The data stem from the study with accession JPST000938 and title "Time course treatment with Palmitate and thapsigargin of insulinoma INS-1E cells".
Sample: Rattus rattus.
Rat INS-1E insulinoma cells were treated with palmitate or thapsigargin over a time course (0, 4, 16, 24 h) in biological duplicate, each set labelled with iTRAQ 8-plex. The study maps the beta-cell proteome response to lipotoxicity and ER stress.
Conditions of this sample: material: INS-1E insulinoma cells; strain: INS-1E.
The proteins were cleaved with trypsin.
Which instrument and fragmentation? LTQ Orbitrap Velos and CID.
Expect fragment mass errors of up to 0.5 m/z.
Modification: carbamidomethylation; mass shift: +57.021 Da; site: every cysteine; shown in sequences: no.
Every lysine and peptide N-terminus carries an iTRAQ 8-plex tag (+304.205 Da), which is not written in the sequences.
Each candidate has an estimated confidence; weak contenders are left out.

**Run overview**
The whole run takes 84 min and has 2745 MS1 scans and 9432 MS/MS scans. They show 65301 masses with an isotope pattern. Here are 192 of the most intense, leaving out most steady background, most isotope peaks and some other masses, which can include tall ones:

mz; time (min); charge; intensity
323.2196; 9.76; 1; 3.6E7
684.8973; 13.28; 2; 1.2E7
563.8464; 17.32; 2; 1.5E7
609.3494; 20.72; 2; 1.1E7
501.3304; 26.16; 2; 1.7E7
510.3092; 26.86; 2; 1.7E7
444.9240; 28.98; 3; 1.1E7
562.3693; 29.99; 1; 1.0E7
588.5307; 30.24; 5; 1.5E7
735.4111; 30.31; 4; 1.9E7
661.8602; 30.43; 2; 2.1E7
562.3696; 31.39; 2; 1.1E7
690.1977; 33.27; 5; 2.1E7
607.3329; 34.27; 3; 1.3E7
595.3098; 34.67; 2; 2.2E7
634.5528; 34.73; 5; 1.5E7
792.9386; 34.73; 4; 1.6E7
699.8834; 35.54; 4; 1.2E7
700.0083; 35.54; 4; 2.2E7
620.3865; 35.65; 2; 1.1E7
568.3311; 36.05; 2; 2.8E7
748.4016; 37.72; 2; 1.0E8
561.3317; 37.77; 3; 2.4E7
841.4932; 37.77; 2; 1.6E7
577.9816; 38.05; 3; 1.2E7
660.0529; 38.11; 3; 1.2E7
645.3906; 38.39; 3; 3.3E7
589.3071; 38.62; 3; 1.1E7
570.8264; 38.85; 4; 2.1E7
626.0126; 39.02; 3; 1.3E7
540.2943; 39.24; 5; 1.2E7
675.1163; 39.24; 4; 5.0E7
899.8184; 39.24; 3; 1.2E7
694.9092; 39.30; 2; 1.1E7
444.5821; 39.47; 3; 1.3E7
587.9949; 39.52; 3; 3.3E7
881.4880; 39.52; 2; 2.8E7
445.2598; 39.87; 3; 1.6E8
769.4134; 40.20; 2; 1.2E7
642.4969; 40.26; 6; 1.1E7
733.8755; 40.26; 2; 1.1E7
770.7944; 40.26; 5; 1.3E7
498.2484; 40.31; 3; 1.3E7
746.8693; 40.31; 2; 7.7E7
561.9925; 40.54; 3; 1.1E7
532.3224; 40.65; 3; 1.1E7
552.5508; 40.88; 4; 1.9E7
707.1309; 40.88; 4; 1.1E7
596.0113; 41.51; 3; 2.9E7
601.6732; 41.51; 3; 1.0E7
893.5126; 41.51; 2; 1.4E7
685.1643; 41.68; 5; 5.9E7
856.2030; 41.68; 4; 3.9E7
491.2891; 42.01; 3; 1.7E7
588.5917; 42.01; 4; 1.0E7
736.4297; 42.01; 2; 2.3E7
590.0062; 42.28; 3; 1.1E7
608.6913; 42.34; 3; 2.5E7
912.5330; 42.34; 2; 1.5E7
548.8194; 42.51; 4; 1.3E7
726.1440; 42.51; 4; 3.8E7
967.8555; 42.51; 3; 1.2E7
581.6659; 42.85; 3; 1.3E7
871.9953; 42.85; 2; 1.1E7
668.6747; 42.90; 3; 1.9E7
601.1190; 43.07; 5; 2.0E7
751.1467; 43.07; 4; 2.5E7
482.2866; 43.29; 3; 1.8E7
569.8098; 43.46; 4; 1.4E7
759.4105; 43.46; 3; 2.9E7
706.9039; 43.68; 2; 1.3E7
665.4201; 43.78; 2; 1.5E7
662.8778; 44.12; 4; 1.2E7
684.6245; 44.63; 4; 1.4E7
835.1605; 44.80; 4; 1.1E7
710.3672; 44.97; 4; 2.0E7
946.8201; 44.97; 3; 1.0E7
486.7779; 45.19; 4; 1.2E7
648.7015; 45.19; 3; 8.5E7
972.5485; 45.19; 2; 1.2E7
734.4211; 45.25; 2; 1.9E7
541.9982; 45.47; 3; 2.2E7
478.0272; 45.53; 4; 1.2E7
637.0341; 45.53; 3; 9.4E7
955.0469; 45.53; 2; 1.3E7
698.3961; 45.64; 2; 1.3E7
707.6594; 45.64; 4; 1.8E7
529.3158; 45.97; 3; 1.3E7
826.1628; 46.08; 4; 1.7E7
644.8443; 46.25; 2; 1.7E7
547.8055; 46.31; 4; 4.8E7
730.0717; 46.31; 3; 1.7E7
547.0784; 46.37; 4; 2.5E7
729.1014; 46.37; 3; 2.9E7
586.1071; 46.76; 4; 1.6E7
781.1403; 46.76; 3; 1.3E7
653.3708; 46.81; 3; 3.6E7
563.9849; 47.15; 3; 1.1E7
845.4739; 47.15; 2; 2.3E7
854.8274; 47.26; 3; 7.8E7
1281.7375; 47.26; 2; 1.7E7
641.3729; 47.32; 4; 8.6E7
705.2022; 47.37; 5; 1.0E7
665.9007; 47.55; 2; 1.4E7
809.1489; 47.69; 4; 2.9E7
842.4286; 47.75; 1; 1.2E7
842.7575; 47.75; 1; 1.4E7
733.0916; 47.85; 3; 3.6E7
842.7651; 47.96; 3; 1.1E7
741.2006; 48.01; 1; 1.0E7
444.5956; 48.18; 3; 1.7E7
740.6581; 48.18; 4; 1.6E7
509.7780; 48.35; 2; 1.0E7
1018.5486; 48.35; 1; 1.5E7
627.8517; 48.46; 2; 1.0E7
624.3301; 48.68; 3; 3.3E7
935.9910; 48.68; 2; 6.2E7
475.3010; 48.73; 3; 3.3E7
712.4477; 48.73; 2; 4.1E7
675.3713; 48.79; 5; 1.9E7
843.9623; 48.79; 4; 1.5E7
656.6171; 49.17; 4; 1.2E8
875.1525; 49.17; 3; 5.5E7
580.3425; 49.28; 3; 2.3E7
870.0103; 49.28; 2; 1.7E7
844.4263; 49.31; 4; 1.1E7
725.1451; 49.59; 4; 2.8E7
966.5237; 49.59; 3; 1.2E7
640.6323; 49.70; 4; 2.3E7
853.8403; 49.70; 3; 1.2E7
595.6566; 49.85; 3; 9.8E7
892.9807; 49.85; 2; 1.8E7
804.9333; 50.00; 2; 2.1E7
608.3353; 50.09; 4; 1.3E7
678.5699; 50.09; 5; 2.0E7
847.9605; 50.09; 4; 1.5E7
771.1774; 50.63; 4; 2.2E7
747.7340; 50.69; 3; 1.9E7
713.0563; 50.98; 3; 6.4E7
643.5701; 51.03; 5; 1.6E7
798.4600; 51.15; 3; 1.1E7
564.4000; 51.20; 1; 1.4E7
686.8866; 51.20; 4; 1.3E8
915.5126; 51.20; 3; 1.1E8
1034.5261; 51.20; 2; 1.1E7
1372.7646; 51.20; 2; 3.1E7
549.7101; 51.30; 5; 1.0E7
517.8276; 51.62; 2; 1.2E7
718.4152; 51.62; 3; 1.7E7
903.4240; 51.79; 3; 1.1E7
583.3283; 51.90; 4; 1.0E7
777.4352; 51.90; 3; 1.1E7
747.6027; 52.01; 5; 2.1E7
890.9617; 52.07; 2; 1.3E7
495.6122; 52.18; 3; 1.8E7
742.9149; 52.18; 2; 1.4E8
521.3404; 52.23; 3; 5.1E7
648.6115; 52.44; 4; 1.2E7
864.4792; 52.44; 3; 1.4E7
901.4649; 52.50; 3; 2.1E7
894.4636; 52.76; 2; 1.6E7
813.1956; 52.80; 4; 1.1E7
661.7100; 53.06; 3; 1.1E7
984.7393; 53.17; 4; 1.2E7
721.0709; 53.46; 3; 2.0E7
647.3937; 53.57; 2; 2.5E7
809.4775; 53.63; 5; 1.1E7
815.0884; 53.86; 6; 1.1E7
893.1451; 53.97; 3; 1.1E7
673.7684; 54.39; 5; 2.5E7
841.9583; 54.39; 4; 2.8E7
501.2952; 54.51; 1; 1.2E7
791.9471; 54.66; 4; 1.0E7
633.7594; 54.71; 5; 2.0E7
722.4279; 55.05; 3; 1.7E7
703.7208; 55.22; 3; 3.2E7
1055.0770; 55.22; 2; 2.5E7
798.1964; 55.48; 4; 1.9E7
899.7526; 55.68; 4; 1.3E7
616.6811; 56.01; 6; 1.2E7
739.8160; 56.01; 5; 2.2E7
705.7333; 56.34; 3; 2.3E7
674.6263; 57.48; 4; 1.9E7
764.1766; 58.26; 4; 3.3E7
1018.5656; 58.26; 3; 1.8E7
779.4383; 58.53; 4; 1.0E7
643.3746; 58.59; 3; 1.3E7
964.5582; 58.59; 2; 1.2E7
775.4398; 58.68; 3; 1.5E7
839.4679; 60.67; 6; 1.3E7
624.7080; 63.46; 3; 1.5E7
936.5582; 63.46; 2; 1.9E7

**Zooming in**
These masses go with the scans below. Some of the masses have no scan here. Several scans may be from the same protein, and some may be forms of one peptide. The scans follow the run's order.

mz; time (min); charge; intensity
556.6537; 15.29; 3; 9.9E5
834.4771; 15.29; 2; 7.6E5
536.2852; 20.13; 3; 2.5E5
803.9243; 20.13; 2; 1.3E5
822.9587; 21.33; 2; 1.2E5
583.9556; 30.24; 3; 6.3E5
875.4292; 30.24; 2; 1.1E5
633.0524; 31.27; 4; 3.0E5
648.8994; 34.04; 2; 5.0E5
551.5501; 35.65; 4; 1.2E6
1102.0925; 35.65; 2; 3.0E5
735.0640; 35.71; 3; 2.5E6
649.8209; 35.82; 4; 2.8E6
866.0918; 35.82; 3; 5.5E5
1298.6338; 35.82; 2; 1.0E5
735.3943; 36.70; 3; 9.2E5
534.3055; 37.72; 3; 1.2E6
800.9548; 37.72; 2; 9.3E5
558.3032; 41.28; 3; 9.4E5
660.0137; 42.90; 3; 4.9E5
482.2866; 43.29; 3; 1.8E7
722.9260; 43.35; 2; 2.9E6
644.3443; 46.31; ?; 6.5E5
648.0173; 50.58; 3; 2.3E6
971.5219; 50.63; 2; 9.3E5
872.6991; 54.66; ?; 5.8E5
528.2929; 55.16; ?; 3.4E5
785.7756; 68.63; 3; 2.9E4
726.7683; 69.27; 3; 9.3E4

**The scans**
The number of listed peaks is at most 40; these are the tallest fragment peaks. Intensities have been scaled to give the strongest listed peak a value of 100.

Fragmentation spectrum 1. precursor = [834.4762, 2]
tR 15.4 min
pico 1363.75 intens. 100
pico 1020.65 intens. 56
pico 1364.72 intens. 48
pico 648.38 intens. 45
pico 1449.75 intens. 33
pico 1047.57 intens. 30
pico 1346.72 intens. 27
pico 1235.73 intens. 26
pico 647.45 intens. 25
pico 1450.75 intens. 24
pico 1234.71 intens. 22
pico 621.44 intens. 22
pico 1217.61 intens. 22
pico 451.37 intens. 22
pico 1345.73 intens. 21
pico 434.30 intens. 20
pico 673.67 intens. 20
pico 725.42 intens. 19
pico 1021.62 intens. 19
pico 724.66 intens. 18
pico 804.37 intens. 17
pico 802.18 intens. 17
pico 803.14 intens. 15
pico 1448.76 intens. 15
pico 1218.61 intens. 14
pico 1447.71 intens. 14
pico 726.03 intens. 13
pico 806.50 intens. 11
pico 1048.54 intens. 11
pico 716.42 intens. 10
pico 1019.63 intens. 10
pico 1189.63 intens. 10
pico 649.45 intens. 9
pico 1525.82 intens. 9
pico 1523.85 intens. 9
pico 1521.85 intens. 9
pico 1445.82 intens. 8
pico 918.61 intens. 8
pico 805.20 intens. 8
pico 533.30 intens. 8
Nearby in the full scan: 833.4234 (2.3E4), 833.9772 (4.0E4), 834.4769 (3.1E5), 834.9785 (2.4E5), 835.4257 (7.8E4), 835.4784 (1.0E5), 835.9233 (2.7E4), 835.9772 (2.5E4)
Peptide: EVDRNEGLK (prob. 0.99)
What each peak is: [(1020.65, "y6"), (648.38, "b3"), (1047.57, "b6"), (1234.71, "y8"), (621.44, "y3"), (1217.61, "b8"), (451.37, "y1"), (434.30, "b1"), (1021.62, "y6 isotope"), (804.37, "b4"), (1218.61, "b8 isotope"), (1048.54, "b6 isotope"), (1189.63, "a8"), (649.45, "b3 isotope"), (918.61, "b5"), (805.20, "b4 isotope"), (533.30, "b2")]

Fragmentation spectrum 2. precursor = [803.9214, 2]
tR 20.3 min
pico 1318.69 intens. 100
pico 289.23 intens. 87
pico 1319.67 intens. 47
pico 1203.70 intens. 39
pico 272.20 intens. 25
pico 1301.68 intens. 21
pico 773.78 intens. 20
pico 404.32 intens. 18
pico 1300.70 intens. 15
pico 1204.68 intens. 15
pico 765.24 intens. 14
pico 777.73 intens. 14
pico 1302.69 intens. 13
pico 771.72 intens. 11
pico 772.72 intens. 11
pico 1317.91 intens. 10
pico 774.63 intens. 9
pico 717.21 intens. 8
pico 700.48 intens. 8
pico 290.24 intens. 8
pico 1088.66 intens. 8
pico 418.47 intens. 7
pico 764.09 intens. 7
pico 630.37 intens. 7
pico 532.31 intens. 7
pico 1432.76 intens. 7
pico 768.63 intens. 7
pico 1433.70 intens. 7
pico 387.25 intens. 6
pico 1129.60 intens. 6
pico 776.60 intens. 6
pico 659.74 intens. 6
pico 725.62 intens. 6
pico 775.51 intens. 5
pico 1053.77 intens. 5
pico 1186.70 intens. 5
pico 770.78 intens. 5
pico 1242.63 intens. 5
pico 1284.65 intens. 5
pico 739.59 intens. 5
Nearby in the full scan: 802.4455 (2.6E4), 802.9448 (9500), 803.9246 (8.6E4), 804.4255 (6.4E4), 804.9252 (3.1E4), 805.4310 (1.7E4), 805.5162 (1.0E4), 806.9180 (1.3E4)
Peptide: LNGTLREDDNR (prob. 0.99)
What each peak is: [(1318.69, "b9"), (289.23, "y2"), (1319.67, "b9 isotope"), (1203.70, "b8"), (272.20, "y2-NH3"), (1301.68, "b9-NH3"), (404.32, "y3"), (1300.70, "b9-H2O"), (1204.68, "b8 isotope"), (1302.69, "b9-NH3 isotope"), (717.21, "b10++"), (1088.66, "b7"), (418.47, "b1"), (630.37, "y5-H2O"), (532.31, "b2"), (1432.76, "b10"), (1433.70, "b10 isotope"), (387.25, "y3-NH3"), (1186.70, "b8-NH3")]

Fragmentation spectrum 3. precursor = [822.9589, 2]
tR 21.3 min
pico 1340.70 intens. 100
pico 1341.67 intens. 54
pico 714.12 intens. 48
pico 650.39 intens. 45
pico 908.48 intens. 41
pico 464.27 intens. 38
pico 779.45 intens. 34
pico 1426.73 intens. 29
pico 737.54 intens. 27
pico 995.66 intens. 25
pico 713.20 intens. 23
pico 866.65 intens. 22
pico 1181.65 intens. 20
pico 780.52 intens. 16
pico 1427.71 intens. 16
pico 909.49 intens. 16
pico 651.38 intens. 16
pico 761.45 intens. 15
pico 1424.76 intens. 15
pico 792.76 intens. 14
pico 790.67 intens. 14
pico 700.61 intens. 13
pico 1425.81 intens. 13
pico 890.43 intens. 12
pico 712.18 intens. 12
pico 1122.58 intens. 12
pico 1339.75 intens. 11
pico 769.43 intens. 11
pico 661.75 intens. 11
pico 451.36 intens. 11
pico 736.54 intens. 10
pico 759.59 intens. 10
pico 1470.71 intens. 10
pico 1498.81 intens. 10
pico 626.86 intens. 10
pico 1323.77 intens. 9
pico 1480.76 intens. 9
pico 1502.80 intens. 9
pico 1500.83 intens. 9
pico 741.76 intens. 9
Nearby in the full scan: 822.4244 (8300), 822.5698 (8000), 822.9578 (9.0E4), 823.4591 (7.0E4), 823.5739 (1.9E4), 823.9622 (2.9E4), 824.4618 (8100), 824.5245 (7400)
Peptide: KEEGEAFAR (prob. 0.99)
What each peak is: [(650.39, "y6"), (908.48, "y8"), (464.27, "y4"), (779.45, "y7"), (737.54, "b1"), (995.66, "b3"), (866.65, "b2"), (1181.65, "b5"), (780.52, "y7 isotope"), (909.49, "y8 isotope"), (651.38, "y6 isotope"), (761.45, "y7-H2O"), (700.61, "b7++"), (890.43, "y8-H2O")]

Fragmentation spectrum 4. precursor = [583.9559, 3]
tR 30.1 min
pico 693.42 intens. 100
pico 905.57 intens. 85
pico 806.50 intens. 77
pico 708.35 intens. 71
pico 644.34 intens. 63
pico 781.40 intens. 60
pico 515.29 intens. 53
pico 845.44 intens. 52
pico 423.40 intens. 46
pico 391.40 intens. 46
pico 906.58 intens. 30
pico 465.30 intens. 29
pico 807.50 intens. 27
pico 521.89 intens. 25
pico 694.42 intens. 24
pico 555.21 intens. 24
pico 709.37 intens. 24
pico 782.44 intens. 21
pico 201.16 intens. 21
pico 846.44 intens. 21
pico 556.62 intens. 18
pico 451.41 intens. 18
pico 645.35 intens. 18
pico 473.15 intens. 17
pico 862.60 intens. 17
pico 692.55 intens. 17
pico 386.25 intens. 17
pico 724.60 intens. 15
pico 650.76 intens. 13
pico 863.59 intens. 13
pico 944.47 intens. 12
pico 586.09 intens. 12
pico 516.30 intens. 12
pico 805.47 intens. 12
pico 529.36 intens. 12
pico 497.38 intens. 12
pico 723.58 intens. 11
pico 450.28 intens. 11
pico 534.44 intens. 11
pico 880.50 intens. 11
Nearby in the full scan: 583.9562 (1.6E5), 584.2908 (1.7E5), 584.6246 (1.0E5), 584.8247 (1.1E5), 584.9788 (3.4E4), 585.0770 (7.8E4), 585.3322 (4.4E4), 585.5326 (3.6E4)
Peptide: CVELVHEEM[Oxidation]QR (prob. 0.99)
What each peak is: [(693.42, "b3"), (905.57, "b5"), (806.50, "b4"), (708.35, "y5"), (845.44, "y6"), (423.40, "y6++"), (906.58, "b5 isotope"), (465.30, "b1"), (807.50, "b4 isotope"), (521.89, "b6++"), (694.42, "b3 isotope"), (709.37, "y5 isotope"), (846.44, "y6 isotope"), (473.15, "y7++"), (724.60, "b9++"), (650.76, "b8++"), (944.47, "y7"), (529.36, "y8++"), (450.28, "y3")]

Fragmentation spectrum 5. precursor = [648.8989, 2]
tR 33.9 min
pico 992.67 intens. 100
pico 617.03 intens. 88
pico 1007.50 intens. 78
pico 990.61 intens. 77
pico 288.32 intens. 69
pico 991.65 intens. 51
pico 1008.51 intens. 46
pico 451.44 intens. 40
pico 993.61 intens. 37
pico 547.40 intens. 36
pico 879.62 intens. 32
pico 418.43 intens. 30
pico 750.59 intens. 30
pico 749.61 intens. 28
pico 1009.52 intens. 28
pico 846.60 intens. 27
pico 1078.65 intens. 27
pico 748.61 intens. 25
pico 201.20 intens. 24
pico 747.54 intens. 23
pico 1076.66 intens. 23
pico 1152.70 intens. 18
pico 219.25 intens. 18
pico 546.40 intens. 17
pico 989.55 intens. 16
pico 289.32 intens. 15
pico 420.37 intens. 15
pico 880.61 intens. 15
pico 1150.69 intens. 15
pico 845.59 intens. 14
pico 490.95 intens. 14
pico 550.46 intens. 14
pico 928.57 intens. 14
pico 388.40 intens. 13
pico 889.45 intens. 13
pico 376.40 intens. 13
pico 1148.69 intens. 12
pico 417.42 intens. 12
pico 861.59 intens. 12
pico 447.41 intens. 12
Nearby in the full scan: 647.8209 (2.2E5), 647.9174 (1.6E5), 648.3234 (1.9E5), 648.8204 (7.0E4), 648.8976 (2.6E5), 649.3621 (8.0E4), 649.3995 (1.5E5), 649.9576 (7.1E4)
Peptide: no confident match

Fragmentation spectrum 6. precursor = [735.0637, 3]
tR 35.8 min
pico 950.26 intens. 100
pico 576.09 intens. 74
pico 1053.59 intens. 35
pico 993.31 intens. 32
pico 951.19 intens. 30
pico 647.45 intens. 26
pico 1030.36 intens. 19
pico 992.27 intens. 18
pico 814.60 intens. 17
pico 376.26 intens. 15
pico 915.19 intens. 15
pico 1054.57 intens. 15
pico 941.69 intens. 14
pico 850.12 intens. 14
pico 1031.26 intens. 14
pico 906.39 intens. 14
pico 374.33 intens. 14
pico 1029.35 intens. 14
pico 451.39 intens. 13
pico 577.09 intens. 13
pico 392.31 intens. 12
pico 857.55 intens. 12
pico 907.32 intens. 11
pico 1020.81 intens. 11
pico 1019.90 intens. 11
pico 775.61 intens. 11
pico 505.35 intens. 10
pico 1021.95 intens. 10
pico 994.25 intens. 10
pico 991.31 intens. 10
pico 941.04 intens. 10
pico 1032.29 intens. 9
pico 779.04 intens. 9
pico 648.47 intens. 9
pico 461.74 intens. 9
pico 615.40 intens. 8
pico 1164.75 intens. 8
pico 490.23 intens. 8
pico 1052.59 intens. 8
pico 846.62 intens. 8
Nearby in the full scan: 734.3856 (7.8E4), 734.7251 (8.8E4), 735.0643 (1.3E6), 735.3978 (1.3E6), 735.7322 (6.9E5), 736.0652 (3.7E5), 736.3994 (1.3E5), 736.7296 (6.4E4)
Peptide: SLAAAGYDVEKNNSR (prob. 0.99)
What each peak is: [(576.09, "y7++"), (1053.59, "b8"), (647.45, "b4"), (814.60, "y12++"), (376.26, "y3"), (1054.57, "b8 isotope"), (850.12, "y13++"), (392.31, "b1"), (857.55, "b11++"), (775.61, "b6"), (505.35, "b2"), (779.04, "y11++"), (648.47, "b4 isotope"), (490.23, "y4")]

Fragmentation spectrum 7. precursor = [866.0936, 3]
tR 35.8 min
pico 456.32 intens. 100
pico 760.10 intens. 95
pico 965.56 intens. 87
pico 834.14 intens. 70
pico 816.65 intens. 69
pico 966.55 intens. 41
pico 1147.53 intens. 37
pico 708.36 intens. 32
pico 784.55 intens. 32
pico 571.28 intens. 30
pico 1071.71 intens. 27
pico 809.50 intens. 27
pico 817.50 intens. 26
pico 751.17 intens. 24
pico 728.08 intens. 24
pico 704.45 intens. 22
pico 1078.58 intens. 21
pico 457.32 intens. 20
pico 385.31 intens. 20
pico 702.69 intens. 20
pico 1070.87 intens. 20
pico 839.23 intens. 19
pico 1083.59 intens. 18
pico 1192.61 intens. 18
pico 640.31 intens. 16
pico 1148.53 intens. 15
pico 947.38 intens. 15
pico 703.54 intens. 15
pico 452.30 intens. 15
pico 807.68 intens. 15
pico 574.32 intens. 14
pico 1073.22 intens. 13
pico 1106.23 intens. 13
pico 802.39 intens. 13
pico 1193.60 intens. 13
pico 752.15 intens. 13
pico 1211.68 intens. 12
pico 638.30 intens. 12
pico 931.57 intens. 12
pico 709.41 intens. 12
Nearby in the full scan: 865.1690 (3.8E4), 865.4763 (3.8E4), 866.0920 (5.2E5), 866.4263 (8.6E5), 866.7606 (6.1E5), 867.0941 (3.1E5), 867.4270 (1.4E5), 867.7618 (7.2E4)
Peptide: M[Oxidation]HDLNTDQENLVGTHDAPIR (prob. 0.99)
What each peak is: [(456.32, "y4"), (760.10, "b10++"), (965.56, "y9"), (816.65, "b11++"), (966.55, "y9 isotope"), (1147.53, "b7"), (708.36, "y6"), (571.28, "y5 or b2-H2O"), (809.50, "y7"), (704.45, "b3"), (1078.58, "y10"), (457.32, "y4 isotope"), (385.31, "y3"), (1192.61, "y11"), (1148.53, "b7 isotope"), (947.38, "y17++ or y9-H2O"), (452.30, "b1"), (574.32, "b7++"), (1073.22, "y19++"), (1193.60, "y11 isotope"), (1211.68, "b19++"), (638.30, "b8++"), (931.57, "b5"), (709.41, "y6 isotope")]

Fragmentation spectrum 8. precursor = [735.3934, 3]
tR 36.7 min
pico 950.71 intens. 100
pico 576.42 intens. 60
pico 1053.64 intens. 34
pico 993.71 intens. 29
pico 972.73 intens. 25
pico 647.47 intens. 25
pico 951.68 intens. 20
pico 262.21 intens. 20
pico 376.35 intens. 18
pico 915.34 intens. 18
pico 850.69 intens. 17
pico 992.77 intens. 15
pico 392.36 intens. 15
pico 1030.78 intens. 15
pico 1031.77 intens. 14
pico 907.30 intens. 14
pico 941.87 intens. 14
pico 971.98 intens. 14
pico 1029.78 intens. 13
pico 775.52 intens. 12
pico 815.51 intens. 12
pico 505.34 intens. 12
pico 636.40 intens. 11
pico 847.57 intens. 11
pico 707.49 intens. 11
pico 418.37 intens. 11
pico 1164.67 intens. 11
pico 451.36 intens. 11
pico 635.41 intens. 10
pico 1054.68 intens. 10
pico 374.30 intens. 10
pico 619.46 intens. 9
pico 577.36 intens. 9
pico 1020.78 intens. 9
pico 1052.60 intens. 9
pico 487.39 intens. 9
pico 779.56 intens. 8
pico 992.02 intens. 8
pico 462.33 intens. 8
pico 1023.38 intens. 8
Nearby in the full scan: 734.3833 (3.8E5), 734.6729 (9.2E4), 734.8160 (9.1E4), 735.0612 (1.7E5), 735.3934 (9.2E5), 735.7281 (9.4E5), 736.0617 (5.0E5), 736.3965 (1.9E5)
Against scan 6, this peptide measures about 0.99 Da heavier. The peaks in common include that scan's b1, b2, b4, b6 and b8.
Peptide: SLAAAGYDVEKNN[Deamidated]SR (prob. 0.50); else SLAAAGYDVEKN[Deamidated]NSR (prob. 0.50)
What each peak is under the best match: [(576.42, "b3 or y7++"), (1053.64, "b8"), (647.47, "b4"), (262.21, "y2"), (850.69, "y13++"), (392.36, "b1"), (907.30, "y14++"), (971.98, "b13++"), (775.52, "b6"), (505.34, "b2"), (1054.68, "b8 isotope"), (619.46, "a4"), (1052.60, "y6"), (487.39, "b2-H2O"), (779.56, "y11++"), (462.33, "y5++")]

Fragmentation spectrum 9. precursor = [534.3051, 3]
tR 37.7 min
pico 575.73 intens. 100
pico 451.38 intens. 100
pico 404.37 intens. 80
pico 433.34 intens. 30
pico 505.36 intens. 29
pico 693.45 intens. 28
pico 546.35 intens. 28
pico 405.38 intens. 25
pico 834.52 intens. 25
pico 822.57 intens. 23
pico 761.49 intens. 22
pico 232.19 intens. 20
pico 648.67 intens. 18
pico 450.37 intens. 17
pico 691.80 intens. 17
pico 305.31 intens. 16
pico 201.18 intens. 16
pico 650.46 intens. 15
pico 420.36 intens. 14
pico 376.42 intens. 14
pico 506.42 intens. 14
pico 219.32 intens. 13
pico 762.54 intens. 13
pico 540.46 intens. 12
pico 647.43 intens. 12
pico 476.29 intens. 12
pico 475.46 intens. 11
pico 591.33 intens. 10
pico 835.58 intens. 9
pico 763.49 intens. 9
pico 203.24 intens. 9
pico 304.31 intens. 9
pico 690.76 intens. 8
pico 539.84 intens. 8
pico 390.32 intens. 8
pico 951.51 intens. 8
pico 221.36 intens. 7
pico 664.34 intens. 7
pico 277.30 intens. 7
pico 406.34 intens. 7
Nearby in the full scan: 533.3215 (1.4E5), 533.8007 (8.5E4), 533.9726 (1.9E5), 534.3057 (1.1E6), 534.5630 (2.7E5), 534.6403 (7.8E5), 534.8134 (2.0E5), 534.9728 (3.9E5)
Peptide: QLFEEQAK (prob. 0.90)
What each peak is: [(575.73, "b7++"), (451.38, "y1"), (433.34, "b1"), (505.36, "y2-NH3"), (693.45, "b3"), (546.35, "b2"), (822.57, "b4"), (761.49, "y4-H2O"), (650.46, "y3"), (762.54, "y4-H2O isotope"), (540.46, "b6++"), (476.29, "b5++"), (390.32, "y4++"), (951.51, "b5")]

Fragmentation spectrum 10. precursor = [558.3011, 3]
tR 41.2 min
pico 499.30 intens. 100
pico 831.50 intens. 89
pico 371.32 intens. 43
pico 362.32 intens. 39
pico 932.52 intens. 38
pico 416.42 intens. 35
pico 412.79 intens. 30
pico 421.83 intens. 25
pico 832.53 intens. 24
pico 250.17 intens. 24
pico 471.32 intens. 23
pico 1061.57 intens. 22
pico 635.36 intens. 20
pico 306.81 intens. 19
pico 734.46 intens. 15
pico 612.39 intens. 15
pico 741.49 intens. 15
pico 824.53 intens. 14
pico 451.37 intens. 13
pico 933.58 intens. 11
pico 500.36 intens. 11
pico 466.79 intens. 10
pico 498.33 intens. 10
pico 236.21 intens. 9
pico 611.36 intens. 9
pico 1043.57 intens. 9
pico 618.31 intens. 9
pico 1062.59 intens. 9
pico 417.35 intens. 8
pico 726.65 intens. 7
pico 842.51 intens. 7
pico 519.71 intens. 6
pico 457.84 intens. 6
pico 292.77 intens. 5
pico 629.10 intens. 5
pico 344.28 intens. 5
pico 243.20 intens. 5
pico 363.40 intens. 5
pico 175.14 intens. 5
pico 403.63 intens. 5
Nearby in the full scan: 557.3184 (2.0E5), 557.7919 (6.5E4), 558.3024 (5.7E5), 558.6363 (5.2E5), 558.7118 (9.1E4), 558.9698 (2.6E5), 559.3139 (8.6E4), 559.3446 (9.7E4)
Peptide: GHLETPVW[Dioxidation]IER (prob. 0.90)
What each peak is: [(499.30, "b2"), (831.50, "y6"), (371.32, "b4++"), (362.32, "b1"), (932.52, "y7"), (416.42, "y6++"), (412.79, "b5-H2O++"), (421.83, "b5++"), (832.53, "y6 isotope"), (250.17, "b2++"), (471.32, "a2"), (1061.57, "y8"), (635.36, "y4"), (306.81, "b3++"), (734.46, "y5"), (612.39, "b3"), (741.49, "b4"), (824.53, "b5-H2O"), (933.58, "y7 isotope"), (500.36, "b2 isotope"), (466.79, "y7++"), (1043.57, "y8-H2O"), (618.31, "y4-NH3"), (1062.59, "y8 isotope"), (842.51, "b5"), (519.71, "b7++"), (457.84, "y7-H2O++"), (629.10, "b8++"), (363.40, "b1 isotope"), (175.14, "y1")]

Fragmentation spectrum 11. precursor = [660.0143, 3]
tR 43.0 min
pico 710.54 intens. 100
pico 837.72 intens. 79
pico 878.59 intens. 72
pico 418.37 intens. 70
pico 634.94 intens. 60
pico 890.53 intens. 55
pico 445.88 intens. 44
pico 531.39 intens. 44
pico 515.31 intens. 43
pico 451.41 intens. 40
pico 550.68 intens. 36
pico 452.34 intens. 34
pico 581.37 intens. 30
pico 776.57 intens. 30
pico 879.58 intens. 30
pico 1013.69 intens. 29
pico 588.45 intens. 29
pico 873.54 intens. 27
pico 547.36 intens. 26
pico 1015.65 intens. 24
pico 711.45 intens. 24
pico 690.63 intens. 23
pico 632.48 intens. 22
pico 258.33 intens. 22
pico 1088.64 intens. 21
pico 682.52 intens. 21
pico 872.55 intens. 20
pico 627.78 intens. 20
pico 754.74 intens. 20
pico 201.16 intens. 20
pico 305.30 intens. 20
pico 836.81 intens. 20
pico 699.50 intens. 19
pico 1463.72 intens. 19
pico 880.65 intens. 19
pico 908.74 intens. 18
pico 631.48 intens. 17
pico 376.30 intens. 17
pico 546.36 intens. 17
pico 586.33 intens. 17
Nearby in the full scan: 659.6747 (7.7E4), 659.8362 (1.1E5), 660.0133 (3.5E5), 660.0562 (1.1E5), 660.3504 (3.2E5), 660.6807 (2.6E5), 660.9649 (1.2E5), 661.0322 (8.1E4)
Peptide: FEEPAPLPYDSRPR (prob. 0.99)
What each peak is: [(710.54, "b3"), (878.59, "b5"), (634.94, "y11++"), (890.53, "y7"), (445.88, "y7++"), (515.31, "y4"), (550.68, "y9++"), (581.37, "b2"), (879.58, "b5 isotope"), (711.45, "b3 isotope"), (690.63, "y12-H2O++"), (258.33, "y4++"), (1088.64, "b7"), (699.50, "y12++"), (1463.72, "b10"), (586.33, "y10++")]

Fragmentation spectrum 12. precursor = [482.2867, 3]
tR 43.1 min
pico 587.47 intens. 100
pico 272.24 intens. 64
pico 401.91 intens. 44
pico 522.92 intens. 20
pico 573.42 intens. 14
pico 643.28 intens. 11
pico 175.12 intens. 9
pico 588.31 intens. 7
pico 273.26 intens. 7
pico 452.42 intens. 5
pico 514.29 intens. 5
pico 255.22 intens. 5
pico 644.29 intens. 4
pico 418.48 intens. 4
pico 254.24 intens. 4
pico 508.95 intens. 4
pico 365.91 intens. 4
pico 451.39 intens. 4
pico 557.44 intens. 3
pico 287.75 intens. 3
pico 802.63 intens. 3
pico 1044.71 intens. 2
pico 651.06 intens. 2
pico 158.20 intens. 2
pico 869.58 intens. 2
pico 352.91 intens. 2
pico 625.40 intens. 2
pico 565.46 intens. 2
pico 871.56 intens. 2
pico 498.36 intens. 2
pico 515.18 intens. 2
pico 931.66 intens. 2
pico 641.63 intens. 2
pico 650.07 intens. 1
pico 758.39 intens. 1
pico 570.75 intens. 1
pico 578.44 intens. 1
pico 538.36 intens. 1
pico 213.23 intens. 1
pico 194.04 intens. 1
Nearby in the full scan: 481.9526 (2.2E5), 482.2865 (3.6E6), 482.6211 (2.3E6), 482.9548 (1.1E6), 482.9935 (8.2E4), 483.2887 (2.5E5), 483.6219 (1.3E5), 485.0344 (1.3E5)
Peptide: IRIDELEPR (prob. 0.99)
What each peak is: [(587.47, "b7++"), (272.24, "y2"), (401.91, "b4++"), (522.92, "b6++"), (643.28, "y5"), (175.12, "y1"), (255.22, "y2-NH3"), (644.29, "y5 isotope"), (418.48, "b1"), (254.24, "y2-H2O"), (557.44, "b2-NH3"), (287.75, "b2++"), (802.63, "b4"), (1044.71, "b6"), (158.20, "y1-NH3"), (871.56, "y7"), (931.66, "b5"), (758.39, "y6")]

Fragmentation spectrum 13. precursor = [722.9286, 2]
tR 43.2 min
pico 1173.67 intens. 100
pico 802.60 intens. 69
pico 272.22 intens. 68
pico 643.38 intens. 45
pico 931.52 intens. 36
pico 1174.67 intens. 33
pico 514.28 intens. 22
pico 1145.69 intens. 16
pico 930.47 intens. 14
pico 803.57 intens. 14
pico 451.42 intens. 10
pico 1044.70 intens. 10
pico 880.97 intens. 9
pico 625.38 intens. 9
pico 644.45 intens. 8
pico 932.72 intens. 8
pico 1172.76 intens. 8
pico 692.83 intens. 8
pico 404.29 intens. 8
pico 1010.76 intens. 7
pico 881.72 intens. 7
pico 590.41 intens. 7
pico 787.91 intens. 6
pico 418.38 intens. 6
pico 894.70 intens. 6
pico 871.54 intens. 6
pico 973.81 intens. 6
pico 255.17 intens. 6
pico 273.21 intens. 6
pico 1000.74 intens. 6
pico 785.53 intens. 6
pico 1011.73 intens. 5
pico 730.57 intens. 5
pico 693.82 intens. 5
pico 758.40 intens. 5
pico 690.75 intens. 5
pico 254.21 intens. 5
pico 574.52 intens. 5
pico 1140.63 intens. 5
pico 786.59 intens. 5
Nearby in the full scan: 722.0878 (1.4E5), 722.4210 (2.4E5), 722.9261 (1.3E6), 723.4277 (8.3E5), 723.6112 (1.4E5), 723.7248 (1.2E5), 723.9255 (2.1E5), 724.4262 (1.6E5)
Same neutral mass as scan 12, in a different charge state and at about the same time. The peaks in common include scan 12's b1, b4, b5, b6, y2, y5, y6 and y7.
Peptide: IRIDELEPR (prob. 0.90)
What each peak is: [(1173.67, "b7"), (802.60, "b4"), (272.22, "y2"), (643.38, "y5"), (931.52, "b5"), (1174.67, "b7 isotope"), (514.28, "y4 or y8++"), (1145.69, "a7"), (803.57, "b4 isotope"), (1044.70, "b6"), (625.38, "y5-H2O"), (644.45, "y5 isotope"), (418.38, "b1"), (871.54, "y7"), (255.17, "y2-NH3"), (785.53, "b4-NH3"), (758.40, "y6"), (254.21, "y2-H2O"), (574.52, "b2")]

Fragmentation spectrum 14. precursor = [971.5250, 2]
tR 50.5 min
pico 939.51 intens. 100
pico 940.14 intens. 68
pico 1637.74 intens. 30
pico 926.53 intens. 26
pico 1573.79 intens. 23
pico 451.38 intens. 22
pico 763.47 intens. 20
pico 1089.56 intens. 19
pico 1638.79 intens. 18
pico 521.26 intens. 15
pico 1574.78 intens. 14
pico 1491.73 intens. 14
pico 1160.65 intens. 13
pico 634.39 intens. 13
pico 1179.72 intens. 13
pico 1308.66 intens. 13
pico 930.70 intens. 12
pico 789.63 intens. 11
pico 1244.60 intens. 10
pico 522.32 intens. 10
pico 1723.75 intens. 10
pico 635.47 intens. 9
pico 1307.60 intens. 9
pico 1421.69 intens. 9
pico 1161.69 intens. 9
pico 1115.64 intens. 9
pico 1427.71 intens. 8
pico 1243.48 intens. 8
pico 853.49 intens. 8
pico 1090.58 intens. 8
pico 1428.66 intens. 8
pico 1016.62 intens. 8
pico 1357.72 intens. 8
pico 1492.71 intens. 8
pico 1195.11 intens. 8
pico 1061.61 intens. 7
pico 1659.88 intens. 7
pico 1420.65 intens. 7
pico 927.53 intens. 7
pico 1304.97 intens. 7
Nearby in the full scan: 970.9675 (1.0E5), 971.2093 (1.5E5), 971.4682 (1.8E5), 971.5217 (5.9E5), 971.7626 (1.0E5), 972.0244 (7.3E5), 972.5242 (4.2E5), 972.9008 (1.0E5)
Peptide: SEIEYYAM[Oxidation]LAK (prob. 0.99)
What each peak is: [(926.53, "b5"), (451.38, "y1"), (763.47, "b4"), (1089.56, "b6"), (521.26, "b2"), (1491.73, "b10"), (1160.65, "b7"), (634.39, "b3"), (1179.72, "y7"), (1308.66, "y8"), (522.32, "y2"), (635.47, "y3"), (1307.60, "b8"), (1421.69, "y9"), (1161.69, "b7 isotope"), (853.49, "y5"), (1090.58, "b6 isotope"), (1016.62, "y6"), (1492.71, "b10 isotope"), (1061.61, "a6"), (1420.65, "b9"), (927.53, "b5 isotope")]

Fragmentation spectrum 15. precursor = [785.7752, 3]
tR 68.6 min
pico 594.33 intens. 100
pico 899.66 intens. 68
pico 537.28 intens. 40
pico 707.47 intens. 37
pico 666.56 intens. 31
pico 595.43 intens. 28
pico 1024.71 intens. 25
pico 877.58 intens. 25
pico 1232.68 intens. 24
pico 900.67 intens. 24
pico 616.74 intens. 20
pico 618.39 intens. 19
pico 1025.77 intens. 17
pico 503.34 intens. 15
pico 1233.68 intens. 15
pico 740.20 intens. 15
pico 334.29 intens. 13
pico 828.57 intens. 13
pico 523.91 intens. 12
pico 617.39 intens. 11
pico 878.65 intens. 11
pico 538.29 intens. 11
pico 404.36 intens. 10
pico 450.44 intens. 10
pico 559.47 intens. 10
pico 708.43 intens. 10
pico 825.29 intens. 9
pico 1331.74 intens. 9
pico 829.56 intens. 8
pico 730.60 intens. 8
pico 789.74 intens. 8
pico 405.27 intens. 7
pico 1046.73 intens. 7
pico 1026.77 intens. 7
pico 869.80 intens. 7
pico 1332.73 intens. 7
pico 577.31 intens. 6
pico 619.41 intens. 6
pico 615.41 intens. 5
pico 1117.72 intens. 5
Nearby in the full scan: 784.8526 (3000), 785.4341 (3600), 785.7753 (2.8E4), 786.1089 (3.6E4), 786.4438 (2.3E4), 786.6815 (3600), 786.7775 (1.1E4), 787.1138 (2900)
Peptide: VVDPLAFADVFVALGPQHR (prob. 0.99)
What each peak is: [(594.33, "y5"), (899.66, "b6"), (537.28, "y4"), (707.47, "y6"), (666.56, "b10++"), (595.43, "y5 isotope"), (1024.71, "y9"), (877.58, "y8"), (1232.68, "b9"), (900.67, "b6 isotope"), (616.74, "b9++"), (618.39, "b3"), (1025.77, "y9 isotope"), (503.34, "b2"), (1233.68, "b9 isotope"), (740.20, "b11++"), (828.57, "b5"), (523.91, "b7++"), (878.65, "y8 isotope"), (538.29, "y4 isotope"), (404.36, "b1"), (450.44, "b6++"), (559.47, "b8++"), (708.43, "y6 isotope"), (825.29, "b13++"), (1331.74, "b10"), (829.56, "b5 isotope"), (789.74, "b12++"), (1046.73, "b7"), (869.80, "y16++"), (1332.73, "b10 isotope"), (577.31, "y5-NH3"), (619.41, "b3 isotope"), (1117.72, "b8")]

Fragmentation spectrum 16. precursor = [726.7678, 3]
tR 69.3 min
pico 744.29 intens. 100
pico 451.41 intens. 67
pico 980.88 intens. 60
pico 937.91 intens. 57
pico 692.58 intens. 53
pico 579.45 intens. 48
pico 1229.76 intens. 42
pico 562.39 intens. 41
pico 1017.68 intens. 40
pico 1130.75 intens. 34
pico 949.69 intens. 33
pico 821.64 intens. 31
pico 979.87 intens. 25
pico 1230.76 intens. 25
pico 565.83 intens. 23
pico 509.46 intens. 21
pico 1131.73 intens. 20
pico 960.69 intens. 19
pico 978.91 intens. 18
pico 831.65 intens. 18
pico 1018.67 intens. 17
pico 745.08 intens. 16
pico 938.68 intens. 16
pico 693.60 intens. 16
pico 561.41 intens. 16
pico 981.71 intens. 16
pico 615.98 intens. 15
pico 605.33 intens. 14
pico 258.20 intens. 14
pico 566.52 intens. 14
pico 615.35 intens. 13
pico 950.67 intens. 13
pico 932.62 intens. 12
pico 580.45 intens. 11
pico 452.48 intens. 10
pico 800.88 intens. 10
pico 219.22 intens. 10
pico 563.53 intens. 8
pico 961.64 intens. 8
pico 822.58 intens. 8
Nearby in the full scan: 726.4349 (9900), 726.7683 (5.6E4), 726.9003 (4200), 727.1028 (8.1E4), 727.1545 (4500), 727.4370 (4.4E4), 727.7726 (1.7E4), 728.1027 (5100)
Peptide: ATQLLEGLVQELQK (prob. 0.99)
What each peak is: [(744.29, "b11++"), (451.41, "y1"), (692.58, "y3"), (579.45, "y2"), (1229.76, "b9"), (1017.68, "b7"), (1130.75, "b8"), (949.69, "y5"), (821.64, "y4"), (1230.76, "b9 isotope"), (565.83, "b8++"), (509.46, "b7++"), (1131.73, "b8 isotope"), (960.69, "b6"), (831.65, "b5"), (1018.67, "b7 isotope"), (693.60, "y3 isotope"), (561.41, "y2-H2O"), (605.33, "b3"), (615.35, "b9++"), (950.67, "y5 isotope"), (932.62, "y5-NH3 or a6"), (580.45, "y2 isotope"), (452.48, "y1 isotope"), (800.88, "b12++"), (961.64, "b6 isotope"), (822.58, "y4 isotope")]

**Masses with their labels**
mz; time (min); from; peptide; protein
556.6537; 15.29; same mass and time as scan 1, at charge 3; EVDRNEGLK; Rab18
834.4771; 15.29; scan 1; EVDRNEGLK; Rab18
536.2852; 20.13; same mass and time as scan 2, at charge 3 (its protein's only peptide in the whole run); LNGTLREDDNR; Sf1 (rests on one peptide)
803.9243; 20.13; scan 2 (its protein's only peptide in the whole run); LNGTLREDDNR; Sf1 (rests on one peptide)
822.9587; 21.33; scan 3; KEEGEAFAR; Rab2a
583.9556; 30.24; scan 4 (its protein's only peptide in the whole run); CVELVHEEM[Oxidation]QR; Dnm1l (rests on one peptide)
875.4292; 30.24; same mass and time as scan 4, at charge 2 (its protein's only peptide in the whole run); CVELVHEEM[Oxidation]QR; Dnm1l (rests on one peptide)
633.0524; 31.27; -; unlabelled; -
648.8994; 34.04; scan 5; unlabelled; -
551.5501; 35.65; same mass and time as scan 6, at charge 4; SLAAAGYDVEKNNSR; H1-1
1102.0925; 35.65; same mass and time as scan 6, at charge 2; SLAAAGYDVEKNNSR; H1-1
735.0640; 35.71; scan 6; SLAAAGYDVEKNNSR; H1-1
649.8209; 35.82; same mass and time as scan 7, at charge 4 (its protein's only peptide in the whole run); M[Oxidation]HDLNTDQENLVGTHDAPIR; Bub3 (rests on one peptide)
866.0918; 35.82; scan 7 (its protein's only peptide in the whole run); M[Oxidation]HDLNTDQENLVGTHDAPIR; Bub3 (rests on one peptide)
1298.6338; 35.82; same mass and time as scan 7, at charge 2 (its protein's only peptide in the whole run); M[Oxidation]HDLNTDQENLVGTHDAPIR; Bub3 (rests on one peptide)
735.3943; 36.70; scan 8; SLAAAGYDVEKNN[Deamidated]SR (site uncertain); H1-1
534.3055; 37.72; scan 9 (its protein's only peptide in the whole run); QLFEEQAK; Kars1 (rests on one peptide)
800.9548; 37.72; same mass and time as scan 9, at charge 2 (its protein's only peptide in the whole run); QLFEEQAK; Kars1 (rests on one peptide)
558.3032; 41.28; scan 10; GHLETPVW[Dioxidation]IER; Ganab
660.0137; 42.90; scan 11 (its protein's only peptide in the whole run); FEEPAPLPYDSRPR; Tjp1 (rests on one peptide)
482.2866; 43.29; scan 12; IRIDELEPR; Ganab
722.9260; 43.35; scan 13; IRIDELEPR; Ganab
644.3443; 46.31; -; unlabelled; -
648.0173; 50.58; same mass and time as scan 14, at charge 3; SEIEYYAM[Oxidation]LAK; Rpl30
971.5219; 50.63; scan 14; SEIEYYAM[Oxidation]LAK; Rpl30
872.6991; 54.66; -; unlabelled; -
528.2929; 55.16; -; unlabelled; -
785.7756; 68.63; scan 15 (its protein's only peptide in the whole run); VVDPLAFADVFVALGPQHR; Hapln4 (rests on one peptide)
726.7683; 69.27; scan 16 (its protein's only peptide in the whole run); ATQLLEGLVQELQK; Stat5a (or a close relative) (rests on one peptide)

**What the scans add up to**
- Scans 10, 12 and 13: 2 peptides of Glucosidase II alpha subunit (Ganab, D3ZAN3, Rattus norvegicus). These scans cover residues 101-109 and 903-913 of its 966 residues.